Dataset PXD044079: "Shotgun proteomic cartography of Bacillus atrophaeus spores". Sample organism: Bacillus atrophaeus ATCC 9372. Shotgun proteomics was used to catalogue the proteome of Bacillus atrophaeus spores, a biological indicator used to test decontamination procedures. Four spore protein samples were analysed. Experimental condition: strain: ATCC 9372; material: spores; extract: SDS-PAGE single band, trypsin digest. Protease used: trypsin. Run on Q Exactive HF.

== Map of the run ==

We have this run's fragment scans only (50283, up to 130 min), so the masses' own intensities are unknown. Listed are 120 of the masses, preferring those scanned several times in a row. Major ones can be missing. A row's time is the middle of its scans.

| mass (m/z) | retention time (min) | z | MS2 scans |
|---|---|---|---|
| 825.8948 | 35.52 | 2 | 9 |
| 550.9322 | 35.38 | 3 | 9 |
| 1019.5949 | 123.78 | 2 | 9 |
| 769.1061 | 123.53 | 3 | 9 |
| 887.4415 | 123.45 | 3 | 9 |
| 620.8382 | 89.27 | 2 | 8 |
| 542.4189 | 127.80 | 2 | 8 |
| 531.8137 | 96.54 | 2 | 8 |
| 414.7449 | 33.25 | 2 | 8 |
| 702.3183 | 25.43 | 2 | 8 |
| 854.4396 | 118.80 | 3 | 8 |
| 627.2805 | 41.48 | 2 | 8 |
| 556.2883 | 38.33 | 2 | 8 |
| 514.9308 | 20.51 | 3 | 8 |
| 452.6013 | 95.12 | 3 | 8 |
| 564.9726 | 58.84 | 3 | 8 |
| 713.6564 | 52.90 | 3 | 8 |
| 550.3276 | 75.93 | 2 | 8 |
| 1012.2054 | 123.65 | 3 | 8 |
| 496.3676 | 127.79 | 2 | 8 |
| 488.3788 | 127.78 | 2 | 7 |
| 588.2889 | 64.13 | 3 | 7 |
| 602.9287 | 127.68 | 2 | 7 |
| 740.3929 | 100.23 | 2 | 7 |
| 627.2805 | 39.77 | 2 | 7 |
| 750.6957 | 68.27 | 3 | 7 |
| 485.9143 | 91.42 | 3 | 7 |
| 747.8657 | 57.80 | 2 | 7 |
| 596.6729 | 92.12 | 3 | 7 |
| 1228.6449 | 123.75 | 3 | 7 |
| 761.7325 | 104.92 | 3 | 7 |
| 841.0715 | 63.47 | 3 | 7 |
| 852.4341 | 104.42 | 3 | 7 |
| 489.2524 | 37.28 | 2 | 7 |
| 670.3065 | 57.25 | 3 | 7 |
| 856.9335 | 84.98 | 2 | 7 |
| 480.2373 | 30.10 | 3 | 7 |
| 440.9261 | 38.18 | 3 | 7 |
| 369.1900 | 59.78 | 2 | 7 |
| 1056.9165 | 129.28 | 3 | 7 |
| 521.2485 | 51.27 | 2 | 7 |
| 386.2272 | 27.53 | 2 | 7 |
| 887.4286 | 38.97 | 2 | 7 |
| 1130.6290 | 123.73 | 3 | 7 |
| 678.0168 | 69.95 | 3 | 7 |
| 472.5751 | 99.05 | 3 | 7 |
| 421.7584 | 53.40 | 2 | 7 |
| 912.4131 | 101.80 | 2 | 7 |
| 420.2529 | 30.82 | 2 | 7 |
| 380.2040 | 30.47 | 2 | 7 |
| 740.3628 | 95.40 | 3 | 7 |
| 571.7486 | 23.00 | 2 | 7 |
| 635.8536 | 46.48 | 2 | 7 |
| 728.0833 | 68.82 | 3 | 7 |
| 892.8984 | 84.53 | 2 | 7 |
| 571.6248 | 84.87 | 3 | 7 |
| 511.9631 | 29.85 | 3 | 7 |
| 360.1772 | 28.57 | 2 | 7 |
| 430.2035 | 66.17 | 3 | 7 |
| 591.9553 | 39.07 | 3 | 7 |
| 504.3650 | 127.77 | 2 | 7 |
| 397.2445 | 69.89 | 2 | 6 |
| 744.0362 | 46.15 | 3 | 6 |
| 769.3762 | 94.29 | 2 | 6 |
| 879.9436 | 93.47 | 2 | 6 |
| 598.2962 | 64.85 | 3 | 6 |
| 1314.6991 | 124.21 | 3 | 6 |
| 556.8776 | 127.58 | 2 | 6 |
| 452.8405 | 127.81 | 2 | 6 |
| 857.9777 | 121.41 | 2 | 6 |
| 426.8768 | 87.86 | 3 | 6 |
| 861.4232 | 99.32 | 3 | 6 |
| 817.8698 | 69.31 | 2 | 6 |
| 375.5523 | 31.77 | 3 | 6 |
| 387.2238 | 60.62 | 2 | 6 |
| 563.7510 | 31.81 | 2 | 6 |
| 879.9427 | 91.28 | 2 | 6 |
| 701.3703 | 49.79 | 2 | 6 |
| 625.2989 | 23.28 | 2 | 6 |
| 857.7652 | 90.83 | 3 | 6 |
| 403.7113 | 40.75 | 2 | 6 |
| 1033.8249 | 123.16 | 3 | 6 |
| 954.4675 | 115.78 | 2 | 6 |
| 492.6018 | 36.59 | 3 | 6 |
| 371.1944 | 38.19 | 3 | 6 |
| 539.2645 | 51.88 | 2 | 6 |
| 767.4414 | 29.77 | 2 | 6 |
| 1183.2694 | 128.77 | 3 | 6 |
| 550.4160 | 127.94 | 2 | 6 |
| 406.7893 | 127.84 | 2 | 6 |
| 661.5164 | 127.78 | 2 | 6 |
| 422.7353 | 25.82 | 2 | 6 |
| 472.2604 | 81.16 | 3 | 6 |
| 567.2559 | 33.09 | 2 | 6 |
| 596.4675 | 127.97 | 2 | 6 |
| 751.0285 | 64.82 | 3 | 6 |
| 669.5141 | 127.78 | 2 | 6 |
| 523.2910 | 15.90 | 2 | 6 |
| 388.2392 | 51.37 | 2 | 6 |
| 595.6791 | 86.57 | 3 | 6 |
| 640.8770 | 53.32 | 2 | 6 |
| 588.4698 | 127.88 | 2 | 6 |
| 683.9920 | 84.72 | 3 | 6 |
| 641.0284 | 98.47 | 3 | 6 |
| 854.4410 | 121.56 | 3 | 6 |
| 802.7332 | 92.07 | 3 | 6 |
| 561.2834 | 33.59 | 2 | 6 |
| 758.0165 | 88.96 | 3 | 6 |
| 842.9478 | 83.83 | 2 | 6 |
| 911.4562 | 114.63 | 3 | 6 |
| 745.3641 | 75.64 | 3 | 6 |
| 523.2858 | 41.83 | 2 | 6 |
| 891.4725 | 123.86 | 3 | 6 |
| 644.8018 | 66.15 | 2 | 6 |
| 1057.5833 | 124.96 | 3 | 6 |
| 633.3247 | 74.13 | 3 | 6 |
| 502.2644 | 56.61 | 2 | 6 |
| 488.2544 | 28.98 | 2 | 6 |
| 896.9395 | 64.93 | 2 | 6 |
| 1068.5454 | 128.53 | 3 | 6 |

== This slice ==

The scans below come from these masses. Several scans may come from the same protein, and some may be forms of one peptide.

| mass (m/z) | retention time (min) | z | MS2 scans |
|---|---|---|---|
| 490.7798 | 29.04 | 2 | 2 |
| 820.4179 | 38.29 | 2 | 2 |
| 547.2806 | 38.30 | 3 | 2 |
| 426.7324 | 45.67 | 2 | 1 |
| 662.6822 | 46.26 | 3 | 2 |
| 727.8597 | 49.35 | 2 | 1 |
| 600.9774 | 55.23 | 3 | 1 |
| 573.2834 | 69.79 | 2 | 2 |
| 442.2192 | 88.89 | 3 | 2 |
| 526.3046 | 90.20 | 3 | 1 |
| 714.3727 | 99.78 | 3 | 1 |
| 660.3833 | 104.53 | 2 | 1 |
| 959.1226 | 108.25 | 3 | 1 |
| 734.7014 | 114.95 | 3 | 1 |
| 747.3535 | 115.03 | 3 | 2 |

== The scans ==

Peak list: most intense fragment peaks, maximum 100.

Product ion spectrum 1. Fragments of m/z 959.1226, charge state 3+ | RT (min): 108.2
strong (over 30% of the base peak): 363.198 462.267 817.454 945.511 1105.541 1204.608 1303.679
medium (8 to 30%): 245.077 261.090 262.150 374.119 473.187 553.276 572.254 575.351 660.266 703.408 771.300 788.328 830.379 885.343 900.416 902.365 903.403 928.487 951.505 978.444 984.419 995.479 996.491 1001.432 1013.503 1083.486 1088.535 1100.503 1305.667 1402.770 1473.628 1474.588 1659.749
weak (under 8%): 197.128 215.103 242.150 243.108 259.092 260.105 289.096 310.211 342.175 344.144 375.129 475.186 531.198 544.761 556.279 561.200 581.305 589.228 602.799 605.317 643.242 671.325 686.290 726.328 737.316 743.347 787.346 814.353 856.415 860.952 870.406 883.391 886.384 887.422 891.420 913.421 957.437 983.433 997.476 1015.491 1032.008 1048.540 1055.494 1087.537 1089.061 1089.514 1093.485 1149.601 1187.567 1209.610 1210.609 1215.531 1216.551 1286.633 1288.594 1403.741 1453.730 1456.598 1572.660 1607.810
Possible sequences: {"VDMENAGANVVDEEVVVC[Carbamidomethyl]QNQLVTSR": "near certain, 99%"}
Protein: YfkM (BATR1942_01500, A0ABM5LTU7)
Interpreted peaks:
y_2 262.150
y_3 363.198
y_4 462.267
y_5 575.351
y_6 703.408
y_7 817.454
y_8 945.511
y_9 1105.541
y_9(2+) 553.276
y_10 1204.608
y_11 1303.679
b_2 215.103
b_4 475.186
b_5 589.228
b_6 660.266
b_8 788.328
b_9 902.365
b_10 1001.432
b_11 1100.503
b_12 1215.531
b_14 1473.628
y_8-NH3 928.487
y_9-H2O 1087.537
y_9-NH3(2+) 544.761
b_6-NH3 643.242
b_8-NH3 771.300
b_9-NH3 885.343
b_10-H2O 983.433
b_10-NH3 984.419
b_11-NH3 1083.486
b_14-NH3 1456.598
int. QL 242.150
int. QN 243.108
int. DE 245.077
int. EE 259.092
int. VC[Carbamidomethyl] 260.105
int. ME 261.090
int. C[Carbamidomethyl]Q 289.096
int. GANV 342.175
int. VDE 344.144
int. DEE 374.119
int. VDEE 473.187
int. C[Carbamidomethyl]QNQ 531.198

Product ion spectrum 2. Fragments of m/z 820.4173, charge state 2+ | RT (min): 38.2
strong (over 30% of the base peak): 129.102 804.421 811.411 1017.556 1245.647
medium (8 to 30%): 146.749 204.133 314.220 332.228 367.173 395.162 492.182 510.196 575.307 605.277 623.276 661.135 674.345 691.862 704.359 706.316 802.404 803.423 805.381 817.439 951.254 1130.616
Possible sequences: {"EAGHDLTVIENEKGK": "near certain, 99%"}
Protein: YfkM (BATR1942_01500, A0ABM5LTU7)
Interpreted peaks:
y_2 204.133
y_3 332.228
y_5 575.307
y_6 704.359
y_7 817.439
y_9 1017.556
y_11 1245.647
y_12(2+) 691.862
b_4 395.162
b_5 510.196
b_6 623.276
y_1-H2O 129.102
y_3-H2O 314.220
b_5-H2O 492.182
b_6-H2O 605.277
b_7-H2O 706.316
b_8-H2O 805.381
a_4 367.173
precursor-H2O(2+) 811.411

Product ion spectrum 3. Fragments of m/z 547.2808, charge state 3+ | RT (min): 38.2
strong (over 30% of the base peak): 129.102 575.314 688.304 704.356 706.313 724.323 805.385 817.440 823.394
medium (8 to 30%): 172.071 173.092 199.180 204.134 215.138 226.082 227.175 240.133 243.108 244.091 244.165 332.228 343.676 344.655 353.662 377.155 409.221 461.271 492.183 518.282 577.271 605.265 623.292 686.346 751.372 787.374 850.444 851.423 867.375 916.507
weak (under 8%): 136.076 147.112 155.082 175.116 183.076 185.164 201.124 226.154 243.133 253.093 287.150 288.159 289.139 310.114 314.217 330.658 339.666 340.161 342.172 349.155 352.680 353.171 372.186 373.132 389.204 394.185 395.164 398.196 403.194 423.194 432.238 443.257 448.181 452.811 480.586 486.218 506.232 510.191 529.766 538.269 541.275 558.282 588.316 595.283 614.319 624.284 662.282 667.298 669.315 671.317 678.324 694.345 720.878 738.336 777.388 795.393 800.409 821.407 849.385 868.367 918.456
Same neutral mass as scan 2, in a different charge state and at about the same time. Shared peaks include scan 2's b_4, b_5, y_2, y_3, y_5, y_6 and y_7.
Possible sequences: {"EAGHDLTVIENEKGK": "near certain, 99%"}
Protein: YfkM (BATR1942_01500, A0ABM5LTU7)
Interpreted peaks:
y_1 147.112
y_2 204.134
y_3 332.228
y_4 461.271
y_5 575.314
y_5(2+) 288.159
y_6 704.356
y_6(2+) 352.680
y_7 817.440
y_7(2+) 409.221
y_8 916.507
y_13(3+) 480.586
b_4 395.164
b_5 510.191
b_7 724.323
b_8 823.394
y_1-H2O 129.102
y_3-H2O 314.217
y_4-H2O 443.257
y_5-NH3 558.282
y_6-H2O 686.346
y_6-H2O(2+) 343.676
y_7-NH3 800.409
b_2-H2O 183.076
b_4-H2O 377.155
b_5-H2O 492.183
b_6-H2O 605.265
b_7-H2O 706.313
b_7-H2O(2+) 353.662
b_8-H2O 805.385
b_8-H2O(2+) 403.194
b_9-H2O 918.456
a_2 173.092
a_8 795.393
precursor-H2O(3+) 541.275
int. TV 201.124
int. LT 215.138
int. EN-H2O 226.082
int. IE 243.133
int. EN 244.091
int. HD 253.093
int. GHD 310.114
int. NEK 372.186
int. ENE 373.132
int. GHDL 423.194
int. IENE 486.218

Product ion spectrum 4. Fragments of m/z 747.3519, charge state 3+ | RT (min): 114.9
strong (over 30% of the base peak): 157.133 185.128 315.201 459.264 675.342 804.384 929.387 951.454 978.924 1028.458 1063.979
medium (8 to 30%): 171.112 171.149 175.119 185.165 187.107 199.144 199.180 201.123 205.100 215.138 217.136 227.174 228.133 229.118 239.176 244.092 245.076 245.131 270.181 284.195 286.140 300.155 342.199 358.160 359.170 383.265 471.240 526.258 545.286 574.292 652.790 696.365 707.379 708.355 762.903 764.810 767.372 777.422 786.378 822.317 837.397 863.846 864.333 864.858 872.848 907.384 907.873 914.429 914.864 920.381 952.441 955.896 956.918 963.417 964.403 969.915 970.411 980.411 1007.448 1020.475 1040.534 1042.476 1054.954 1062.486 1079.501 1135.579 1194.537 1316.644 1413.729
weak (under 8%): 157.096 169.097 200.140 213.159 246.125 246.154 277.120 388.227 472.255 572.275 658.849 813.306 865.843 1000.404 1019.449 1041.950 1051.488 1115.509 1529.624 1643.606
Possible sequences: {"IAVVLTDYFEDVEYTEPAK, carrying a potassium ion in place of a proton (+37.956 Da) at an undetermined site": "very likely, 90%"}
Protein: YfkM (BATR1942_01500, A0ABM5LTU7)
Interpreted peaks:
y_3 315.201
y_5 545.286
y_6 708.355
y_7 837.397
y_9 1051.488
y_12(2+) 764.810
y_13(2+) 822.317
y_14(2+) 872.848
y_15(2+) 929.387
y_16(2+) 978.924
y_17(2+) 1028.458
y_18(2+) 1063.979
b_2 185.128
b_3 284.195
b_4 383.265
y_2-H2O 200.140
y_2-NH3 201.123
y_14-H2O(2+) 863.846
y_14-NH3(2+) 864.333
y_15-H2O(2+) 920.381
y_16-H2O(2+) 969.915
y_16-NH3(2+) 970.411
y_17-H2O(2+) 1019.449
a_2 157.133
int. PA 169.097
int. AV 171.112
int. VV-CO 171.149
int. VL-CO 185.165
int. VV 199.144
int. VL 213.159
int. LT 215.138
int. VE 229.118
int. AVV 270.181
Probable co-eluting peptide: ILDELSTC[Carbamidomethyl]LDQFETDANVR [z=3] - y_1 175.119, b_2 227.174, b_3 342.199, y_3 388.227, y_4 459.264, b_4 471.240, y_5 574.292, y_6 675.342, y_7 804.384, y_8 951.454, y_9 1079.501, y_10 1194.537

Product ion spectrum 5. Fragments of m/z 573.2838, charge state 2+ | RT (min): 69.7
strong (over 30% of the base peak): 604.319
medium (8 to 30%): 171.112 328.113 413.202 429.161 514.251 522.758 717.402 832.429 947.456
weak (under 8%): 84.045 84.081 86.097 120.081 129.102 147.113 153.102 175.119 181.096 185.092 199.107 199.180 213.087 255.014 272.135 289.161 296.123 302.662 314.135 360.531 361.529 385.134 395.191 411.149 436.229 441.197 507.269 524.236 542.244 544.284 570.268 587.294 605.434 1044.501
Possible sequences: {"TPDDIPAFNR": "near certain, 99%"}
Protein: YfkM (BATR1942_01500, A0ABM5LTU7)
Interpreted peaks:
y_1 175.119
y_2 289.161
y_3 436.229
y_4 507.269
y_5 604.319
y_5(2+) 302.662
y_6 717.402
y_7 832.429
y_8 947.456
y_9 1044.501
y_9(2+) 522.758
b_2 199.107
b_3 314.135
b_4 429.161
b_5 542.244
y_2-NH3 272.135
y_5-NH3 587.294
b_2-H2O 181.096
b_3-H2O 296.123
b_4-H2O 411.149
b_5-H2O 524.236
a_2 171.112
a_5 514.251
int. PD-CO 185.092
int. PD 213.087
int. PDD 328.113
int. PDDI 441.197
L/I immonium 86.097
F immonium 120.081

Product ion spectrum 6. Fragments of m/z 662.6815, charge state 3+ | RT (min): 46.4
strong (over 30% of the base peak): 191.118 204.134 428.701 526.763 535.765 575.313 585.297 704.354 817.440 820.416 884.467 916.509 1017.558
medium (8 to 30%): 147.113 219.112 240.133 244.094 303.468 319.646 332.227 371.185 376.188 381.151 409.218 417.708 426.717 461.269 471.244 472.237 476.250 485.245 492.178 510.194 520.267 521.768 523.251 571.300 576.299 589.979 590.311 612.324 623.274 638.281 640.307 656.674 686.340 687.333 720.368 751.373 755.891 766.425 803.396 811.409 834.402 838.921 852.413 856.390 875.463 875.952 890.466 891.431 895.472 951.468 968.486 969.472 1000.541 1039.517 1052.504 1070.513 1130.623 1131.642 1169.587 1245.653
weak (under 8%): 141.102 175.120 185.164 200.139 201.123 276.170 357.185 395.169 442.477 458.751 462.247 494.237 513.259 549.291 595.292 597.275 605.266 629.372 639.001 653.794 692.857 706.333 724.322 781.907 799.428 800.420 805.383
Compared with scan 3, this peptide measures about 346.20 Da heavier. The peaks in common include that scan's y_2, y_3, y_4, y_5, y_6, y_7, y_7(2+) and y_8. Moved by the same mass: scan 3's b_5 to 856.390 (b_8 here), b_7 to 1070.513 (b_10 here), b_8 to 1169.587 (b_11 here).
Possible sequences: {"AFKEAGHDLTVIENEKGK": "near certain, 99%"}
Protein: YfkM (BATR1942_01500, A0ABM5LTU7)
Interpreted peaks:
y_1 147.113
y_2 204.134
y_3 332.227
y_4 461.269
y_5 575.313
y_6 704.354
y_7 817.440
y_7(2+) 409.218
y_8 916.509
y_8(2+) 458.751
y_9 1017.558
y_10 1130.623
y_11 1245.653
y_13(2+) 720.368
y_14(2+) 755.891
y_15(2+) 820.416
y_16(2+) 884.467
y_16(3+) 589.979
y_17(3+) 639.001
b_2 219.112
b_4 476.250
b_7(2+) 371.185
b_8 856.390
b_8(2+) 428.701
b_9 969.472
b_9(2+) 485.245
b_10 1070.513
b_10(2+) 535.765
b_11 1169.587
b_11(2+) 585.297
y_6-H2O 686.340
y_6-NH3 687.333
y_7-H2O 799.428
y_7-NH3 800.420
y_9-NH3 1000.541
y_15-H2O(2+) 811.409
y_16-H2O(2+) 875.463
y_16-NH3(2+) 875.952
b_9-H2O 951.468
b_10-H2O 1052.504
b_10-H2O(2+) 526.763
b_11-H2O(2+) 576.299
a_2 191.118
precursor-H2O(3+) 656.674
int. TV 201.123
int. EN 244.094
int. FK 276.170
int. AGHD 381.151
int. EAGH 395.169
y_16(3+) iso1 590.311

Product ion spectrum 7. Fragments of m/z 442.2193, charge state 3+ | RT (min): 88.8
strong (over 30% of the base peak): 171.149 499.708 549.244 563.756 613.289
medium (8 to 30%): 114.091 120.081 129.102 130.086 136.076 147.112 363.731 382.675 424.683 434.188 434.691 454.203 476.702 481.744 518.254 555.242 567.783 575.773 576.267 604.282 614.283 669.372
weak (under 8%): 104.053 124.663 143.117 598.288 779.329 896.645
Possible sequences: none found

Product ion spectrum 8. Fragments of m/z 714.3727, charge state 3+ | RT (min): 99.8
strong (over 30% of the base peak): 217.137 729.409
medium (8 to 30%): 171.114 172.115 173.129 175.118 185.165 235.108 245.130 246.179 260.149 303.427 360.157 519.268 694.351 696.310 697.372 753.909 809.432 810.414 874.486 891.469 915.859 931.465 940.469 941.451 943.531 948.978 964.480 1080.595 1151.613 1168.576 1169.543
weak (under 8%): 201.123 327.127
Possible sequences: {"MIDFQINQAHTLPLGSEVK": "near certain, 99%"}
Protein: YlqD (BATR1942_05795, A0ABM5LWG3)
Interpreted peaks:
y_2 246.179
y_5 519.268
y_7 729.409
y_9 943.531
y_10 1080.595
y_11 1151.613
y_13(2+) 697.372
y_14(2+) 753.909
y_16(2+) 891.469
y_17(2+) 948.978
b_2 245.130
b_3 360.157
y_15-NH3(2+) 809.432
y_17-NH3(2+) 940.469
a_2 217.137

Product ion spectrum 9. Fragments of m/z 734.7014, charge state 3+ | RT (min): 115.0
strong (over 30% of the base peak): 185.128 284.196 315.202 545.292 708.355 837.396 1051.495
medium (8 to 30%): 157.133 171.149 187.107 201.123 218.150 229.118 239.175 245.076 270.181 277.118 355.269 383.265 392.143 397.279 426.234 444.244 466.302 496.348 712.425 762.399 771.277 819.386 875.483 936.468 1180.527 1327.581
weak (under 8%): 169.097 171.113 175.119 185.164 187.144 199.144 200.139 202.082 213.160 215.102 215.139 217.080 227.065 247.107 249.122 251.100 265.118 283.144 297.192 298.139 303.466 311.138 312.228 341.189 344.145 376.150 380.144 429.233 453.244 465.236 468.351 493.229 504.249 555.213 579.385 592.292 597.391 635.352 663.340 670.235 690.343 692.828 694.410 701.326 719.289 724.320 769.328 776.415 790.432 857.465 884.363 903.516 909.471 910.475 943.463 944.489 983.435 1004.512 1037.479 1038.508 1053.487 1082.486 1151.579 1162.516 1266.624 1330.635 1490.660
Against scan 4, the neutral mass is about 37.95 Da lighter. Recurring here: scan 4's b_2, b_3, b_4, y_3, y_5, y_6, y_7 and y_9.
Possible sequences: {"IAVVLTDYFEDVEYTEPAK": "near certain, 99%"}
Protein: YfkM (BATR1942_01500, A0ABM5LTU7)
Interpreted peaks:
y_2 218.150
y_3 315.202
y_4 444.244
y_5 545.292
y_6 708.355
y_7 837.396
y_8 936.468
y_9 1051.495
y_10 1180.527
y_12 1490.660
b_2 185.128
b_3 284.196
b_4 383.265
b_5 496.348
b_6 597.391
b_7 712.425
b_8 875.483
b_11 1266.624
y_2-H2O 200.139
y_2-NH3 201.123
y_3-H2O 297.192
y_4-H2O 426.234
y_6-H2O 690.343
y_7-H2O 819.386
y_10-H2O 1162.516
b_6-H2O 579.385
b_7-H2O 694.410
b_8-H2O 857.465
a_2 157.133
a_4 355.269
a_5 468.351
int. PA 169.097
int. AV 171.113
int. VV-CO 171.149
int. VL-CO 185.164
int. DV-CO 187.107
int. LT-CO 187.144
int. VV 199.144
int. VL 213.160
int. DV 215.102
int. LT 215.139
int. TD 217.080
int. ED-H2O 227.065
int. VE 229.118
int. ED 245.076
int. YT-H2O 247.107
int. FE-CO 249.122
int. YT 265.118
int. AVV 270.181
int. FE 277.118
int. YF-CO 283.144
int. EPA 298.139
int. YF 311.138
int. VVL 312.228
int. EDV 344.145
int. TDY 380.144
int. FED 392.143
int. VLTD 429.233
int. LTDY 493.229

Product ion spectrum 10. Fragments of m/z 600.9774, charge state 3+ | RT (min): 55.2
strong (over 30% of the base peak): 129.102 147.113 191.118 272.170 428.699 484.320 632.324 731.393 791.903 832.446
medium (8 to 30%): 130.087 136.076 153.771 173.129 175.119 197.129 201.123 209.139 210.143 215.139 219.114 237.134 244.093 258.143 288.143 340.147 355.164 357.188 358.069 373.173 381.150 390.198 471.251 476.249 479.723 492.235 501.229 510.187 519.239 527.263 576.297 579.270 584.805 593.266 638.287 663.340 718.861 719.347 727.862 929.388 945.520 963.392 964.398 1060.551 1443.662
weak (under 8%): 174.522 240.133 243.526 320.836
Relative to scan 6, this peptide measures about 185.11 Da lighter. Recurring here: scan 6's b_2, b_4, b_8(2+) and y_1. Moved by the same mass: scan 6's y_5 to 390.198 (y_3 here), y_6 to 519.239 (y_4 here), y_7 to 632.324 (y_5 here), y_8 to 731.393 (y_6 here), y_9 to 832.446 (y_7 here).
Possible sequences: {"AFKEAGHDLTVIENEK": "near certain, 99%"}
Protein: YfkM (BATR1942_01500, A0ABM5LTU7)
Interpreted peaks:
y_1 147.113
y_3 390.198
y_4 519.239
y_5 632.324
y_6 731.393
y_7 832.446
y_8 945.520
y_9 1060.551
y_12(2+) 663.340
y_13(2+) 727.862
y_14(2+) 791.903
b_2 219.114
b_4 476.249
b_8(2+) 428.699
y_1-H2O 129.102
y_1-NH3 130.087
y_2-H2O 258.143
y_3-NH3 373.173
y_4-H2O 501.229
y_13-H2O(2+) 718.861
y_13-NH3(2+) 719.347
b_10-NH3(2+) 527.263
b_11-H2O(2+) 576.297
a_2 191.118
int. TV-CO 173.129
int. LT-H2O 197.129
int. TV 201.123
int. LT 215.139
int. EN 244.093
int. AGHD 381.150

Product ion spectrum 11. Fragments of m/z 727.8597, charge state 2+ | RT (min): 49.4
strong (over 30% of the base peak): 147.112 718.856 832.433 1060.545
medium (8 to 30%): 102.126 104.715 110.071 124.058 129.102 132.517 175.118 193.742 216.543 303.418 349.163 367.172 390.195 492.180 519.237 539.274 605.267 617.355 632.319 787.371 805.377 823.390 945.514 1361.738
Against scan 2, this peptide measures about 185.12 Da lighter. Moved by the same mass: scan 2's y_3 to 147.112 (y_1 here), y_5 to 390.195 (y_3 here), y_6 to 519.237 (y_4 here), y_7 to 632.319 (y_5 here), y_9 to 832.433 (y_7 here).
Possible sequences: {"EAGHDLTVIENEK": "near certain, 99%"}
Protein: YfkM (BATR1942_01500, A0ABM5LTU7)
Interpreted peaks:
y_1 147.112
y_3 390.195
y_4 519.237
y_5 632.319
y_7 832.433
y_8 945.514
y_9 1060.545
b_8 823.390
y_1-H2O 129.102
b_5-H2O 492.180
b_6-H2O 605.267
b_8-H2O 805.377
precursor-H2O(2+) 718.856
H immonium 110.071

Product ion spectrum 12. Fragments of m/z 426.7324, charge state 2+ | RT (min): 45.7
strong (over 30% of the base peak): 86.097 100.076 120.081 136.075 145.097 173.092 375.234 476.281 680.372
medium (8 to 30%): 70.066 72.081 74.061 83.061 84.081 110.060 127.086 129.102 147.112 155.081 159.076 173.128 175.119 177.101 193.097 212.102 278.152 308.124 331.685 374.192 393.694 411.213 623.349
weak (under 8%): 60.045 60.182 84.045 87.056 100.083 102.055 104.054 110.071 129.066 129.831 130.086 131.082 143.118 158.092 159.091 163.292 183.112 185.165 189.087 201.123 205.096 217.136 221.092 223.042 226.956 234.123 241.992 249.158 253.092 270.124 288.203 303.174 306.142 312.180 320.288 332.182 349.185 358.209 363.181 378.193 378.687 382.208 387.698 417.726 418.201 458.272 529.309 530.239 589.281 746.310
Possible sequences: {"ATGFTSIR": "near certain, 99%"}
Protein: YfkM (BATR1942_01500, A0ABM5LTU7)
Interpreted peaks:
y_1 175.119
y_2 288.203
y_3 375.234
y_4 476.281
y_5 623.349
y_5(2+) 312.180
y_6 680.372
b_2 173.092
y_1-NH3 158.092
y_3-NH3 358.209
y_4-H2O 458.272
y_5-H2O(2+) 303.174
y_6-H2O(2+) 331.685
y_7-H2O(2+) 382.208
b_2-H2O 155.081
b_3-H2O 212.102
a_2 145.097
precursor-H2O(2+) 417.726
int. TG-CO 131.082
int. TG 159.076
int. SI-CO 173.128
int. GF-CO 177.101
int. SI-H2O 183.112
int. TS 189.087
int. SI 201.123
int. GF 205.096
int. TGF 306.142
S immonium 60.045
T immonium 74.061
L/I immonium 86.097
F immonium 120.081

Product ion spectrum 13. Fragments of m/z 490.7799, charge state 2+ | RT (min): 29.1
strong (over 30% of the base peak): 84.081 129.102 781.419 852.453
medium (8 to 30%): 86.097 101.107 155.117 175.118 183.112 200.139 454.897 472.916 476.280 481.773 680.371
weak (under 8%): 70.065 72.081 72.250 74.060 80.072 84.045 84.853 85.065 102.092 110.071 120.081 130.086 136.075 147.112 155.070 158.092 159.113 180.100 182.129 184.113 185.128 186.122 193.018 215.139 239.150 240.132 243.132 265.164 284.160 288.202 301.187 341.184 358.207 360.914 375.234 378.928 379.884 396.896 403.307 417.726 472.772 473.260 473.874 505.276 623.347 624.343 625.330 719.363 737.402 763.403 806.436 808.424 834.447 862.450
Compared with scan 12, this peptide measures about 128.10 Da heavier. Recurring here: scan 12's y_1, y_2, y_3, y_4, y_5 and y_6. Moved by the same mass: that scan's b_2 to 301.187 (b_3 here).
Possible sequences: {"KATGFTSIR": "near certain, 99%"}
Protein: YfkM (BATR1942_01500, A0ABM5LTU7)
Interpreted peaks:
y_1 175.118
y_2 288.202
y_3 375.234
y_4 476.280
y_5 623.347
y_6 680.371
y_7 781.419
y_8 852.453
b_2 200.139
b_3 301.187
b_4 358.207
b_5 505.276
b_8 806.436
y_1-NH3 158.092
y_7-H2O 763.403
y_8-H2O 834.447
y_8-H2O(2+) 417.726
b_2-H2O 182.129
b_2-NH3 183.112
b_3-NH3 284.160
b_4-NH3 341.184
a_1 101.107
precursor-H2O(2+) 481.773
T immonium 74.060
K-NH3 immonium 84.081
L/I immonium 86.097
F immonium 120.081

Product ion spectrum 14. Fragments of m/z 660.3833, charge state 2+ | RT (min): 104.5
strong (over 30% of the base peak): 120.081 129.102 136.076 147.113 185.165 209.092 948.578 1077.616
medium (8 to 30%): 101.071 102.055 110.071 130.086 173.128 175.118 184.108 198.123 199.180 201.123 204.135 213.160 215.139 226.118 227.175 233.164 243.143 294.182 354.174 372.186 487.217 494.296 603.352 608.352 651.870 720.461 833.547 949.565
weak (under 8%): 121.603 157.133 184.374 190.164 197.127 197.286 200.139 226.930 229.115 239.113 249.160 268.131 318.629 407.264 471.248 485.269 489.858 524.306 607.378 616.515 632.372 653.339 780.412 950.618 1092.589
Possible sequences: {"NKEDILISLFK": "near certain, 99%"}
Protein: Fatty acid metabolism regulator protein (BATR1942_12035, A0ABM5LZY3)
Interpreted peaks:
y_1 147.113
y_2 294.182
y_3 407.264
y_4 494.296
y_5 607.378
y_6 720.461
y_7 833.547
y_8 948.578
y_9 1077.616
y_10(2+) 603.352
b_2 243.143
b_3 372.186
b_4 487.217
y_1-H2O 129.102
y_1-NH3 130.086
b_2-NH3 226.118
b_3-H2O 354.174
precursor-NH3(2+) 651.870
int. IS-CO 173.128
int. IL-CO 199.180
int. IS 201.123
int. IL 227.175
int. DI 229.115
E immonium 102.055
F immonium 120.081

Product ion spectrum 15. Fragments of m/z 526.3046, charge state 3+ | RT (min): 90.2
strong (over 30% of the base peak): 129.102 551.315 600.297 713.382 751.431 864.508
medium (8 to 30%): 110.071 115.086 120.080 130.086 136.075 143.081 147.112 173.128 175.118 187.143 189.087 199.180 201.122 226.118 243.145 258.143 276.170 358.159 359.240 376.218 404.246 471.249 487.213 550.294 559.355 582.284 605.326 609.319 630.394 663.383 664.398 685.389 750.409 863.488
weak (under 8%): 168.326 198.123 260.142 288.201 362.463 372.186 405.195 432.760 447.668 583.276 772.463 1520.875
Against scan 14, this peptide measures about 257.14 Da heavier. Recurring here: that scan's b_2, b_3, b_4 and y_1. Shifted by that mass: scan 14's y_2 to 551.315 (y_4 here), y_3 to 664.398 (y_5 here), y_4 to 751.431 (y_6 here), y_5 to 864.508 (y_7 here).
Possible sequences: {"NKEDILISLFKEK": "near certain, 99%"}
Protein: Fatty acid metabolism regulator protein (BATR1942_12035, A0ABM5LZY3)
Interpreted peaks:
y_1 147.112
y_3 404.246
y_4 551.315
y_5 664.398
y_6 751.431
y_6(2+) 376.218
y_7 864.508
y_7(2+) 432.760
b_2 243.145
b_3 372.186
b_4 487.213
b_5 600.297
b_6 713.382
y_1-H2O 129.102
y_1-NH3 130.086
y_2-H2O 258.143
b_2-NH3 226.118
b_5-H2O 582.284
b_5-NH3 583.276
int. IS-CO 173.128
int. IS 201.122
int. FK 276.170
int. EDI 358.159
F immonium 120.080
Probable co-eluting peptide: STLSLEFVR [z=2] - y_1 175.118, b_2 189.087, y_4 550.294, y_5 663.383, y_6 750.409, y_7 863.488

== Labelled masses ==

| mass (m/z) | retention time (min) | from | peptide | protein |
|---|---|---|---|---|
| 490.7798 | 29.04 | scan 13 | KATGFTSIR | YfkM (A0ABM5LTU7) |
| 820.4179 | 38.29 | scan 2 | EAGHDLTVIENEKGK | YfkM (A0ABM5LTU7) |
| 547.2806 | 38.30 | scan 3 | EAGHDLTVIENEKGK | YfkM (A0ABM5LTU7) |
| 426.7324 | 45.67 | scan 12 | ATGFTSIR | YfkM (A0ABM5LTU7) |
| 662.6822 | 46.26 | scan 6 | AFKEAGHDLTVIENEKGK | YfkM (A0ABM5LTU7) |
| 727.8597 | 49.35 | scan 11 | EAGHDLTVIENEK | YfkM (A0ABM5LTU7) |
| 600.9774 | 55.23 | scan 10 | AFKEAGHDLTVIENEK | YfkM (A0ABM5LTU7) |
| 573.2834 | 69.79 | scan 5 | TPDDIPAFNR | YfkM (A0ABM5LTU7) |
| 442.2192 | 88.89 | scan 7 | unknown | - |
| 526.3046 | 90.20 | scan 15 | NKEDILISLFKEK | Fatty acid metabolism regulator protein (A0ABM5LZY3) |
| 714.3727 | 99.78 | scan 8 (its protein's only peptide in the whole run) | MIDFQINQAHTLPLGSEVK | YlqD (A0ABM5LWG3) (rests on one peptide) |
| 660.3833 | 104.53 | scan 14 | NKEDILISLFK | Fatty acid metabolism regulator protein (A0ABM5LZY3) |
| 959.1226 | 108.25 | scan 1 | VDMENAGANVVDEEVVVC[Carbamidomethyl]QNQLVTSR | YfkM (A0ABM5LTU7) |
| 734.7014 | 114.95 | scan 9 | IAVVLTDYFEDVEYTEPAK | YfkM (A0ABM5LTU7) |
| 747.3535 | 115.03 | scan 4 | IAVVLTDYFEDVEYTEPAK with a potassium ion in place of a proton (+37.956 Da); the site is not settled | YfkM (A0ABM5LTU7) |

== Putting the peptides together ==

- Scans 1, 2, 3, 4, 5, 6, 9, 10, 11, 12 and 13: 9 peptides of YfkM (BATR1942_01500, A0ABM5LTU7). These scans cover residues 5-41 and 120-164 of its 171 residues.
- Scans 14 and 15: 2 peptides of Fatty acid metabolism regulator protein (BATR1942_12035, A0ABM5LZY3). These scans cover residues 49-61 of its 194 residues.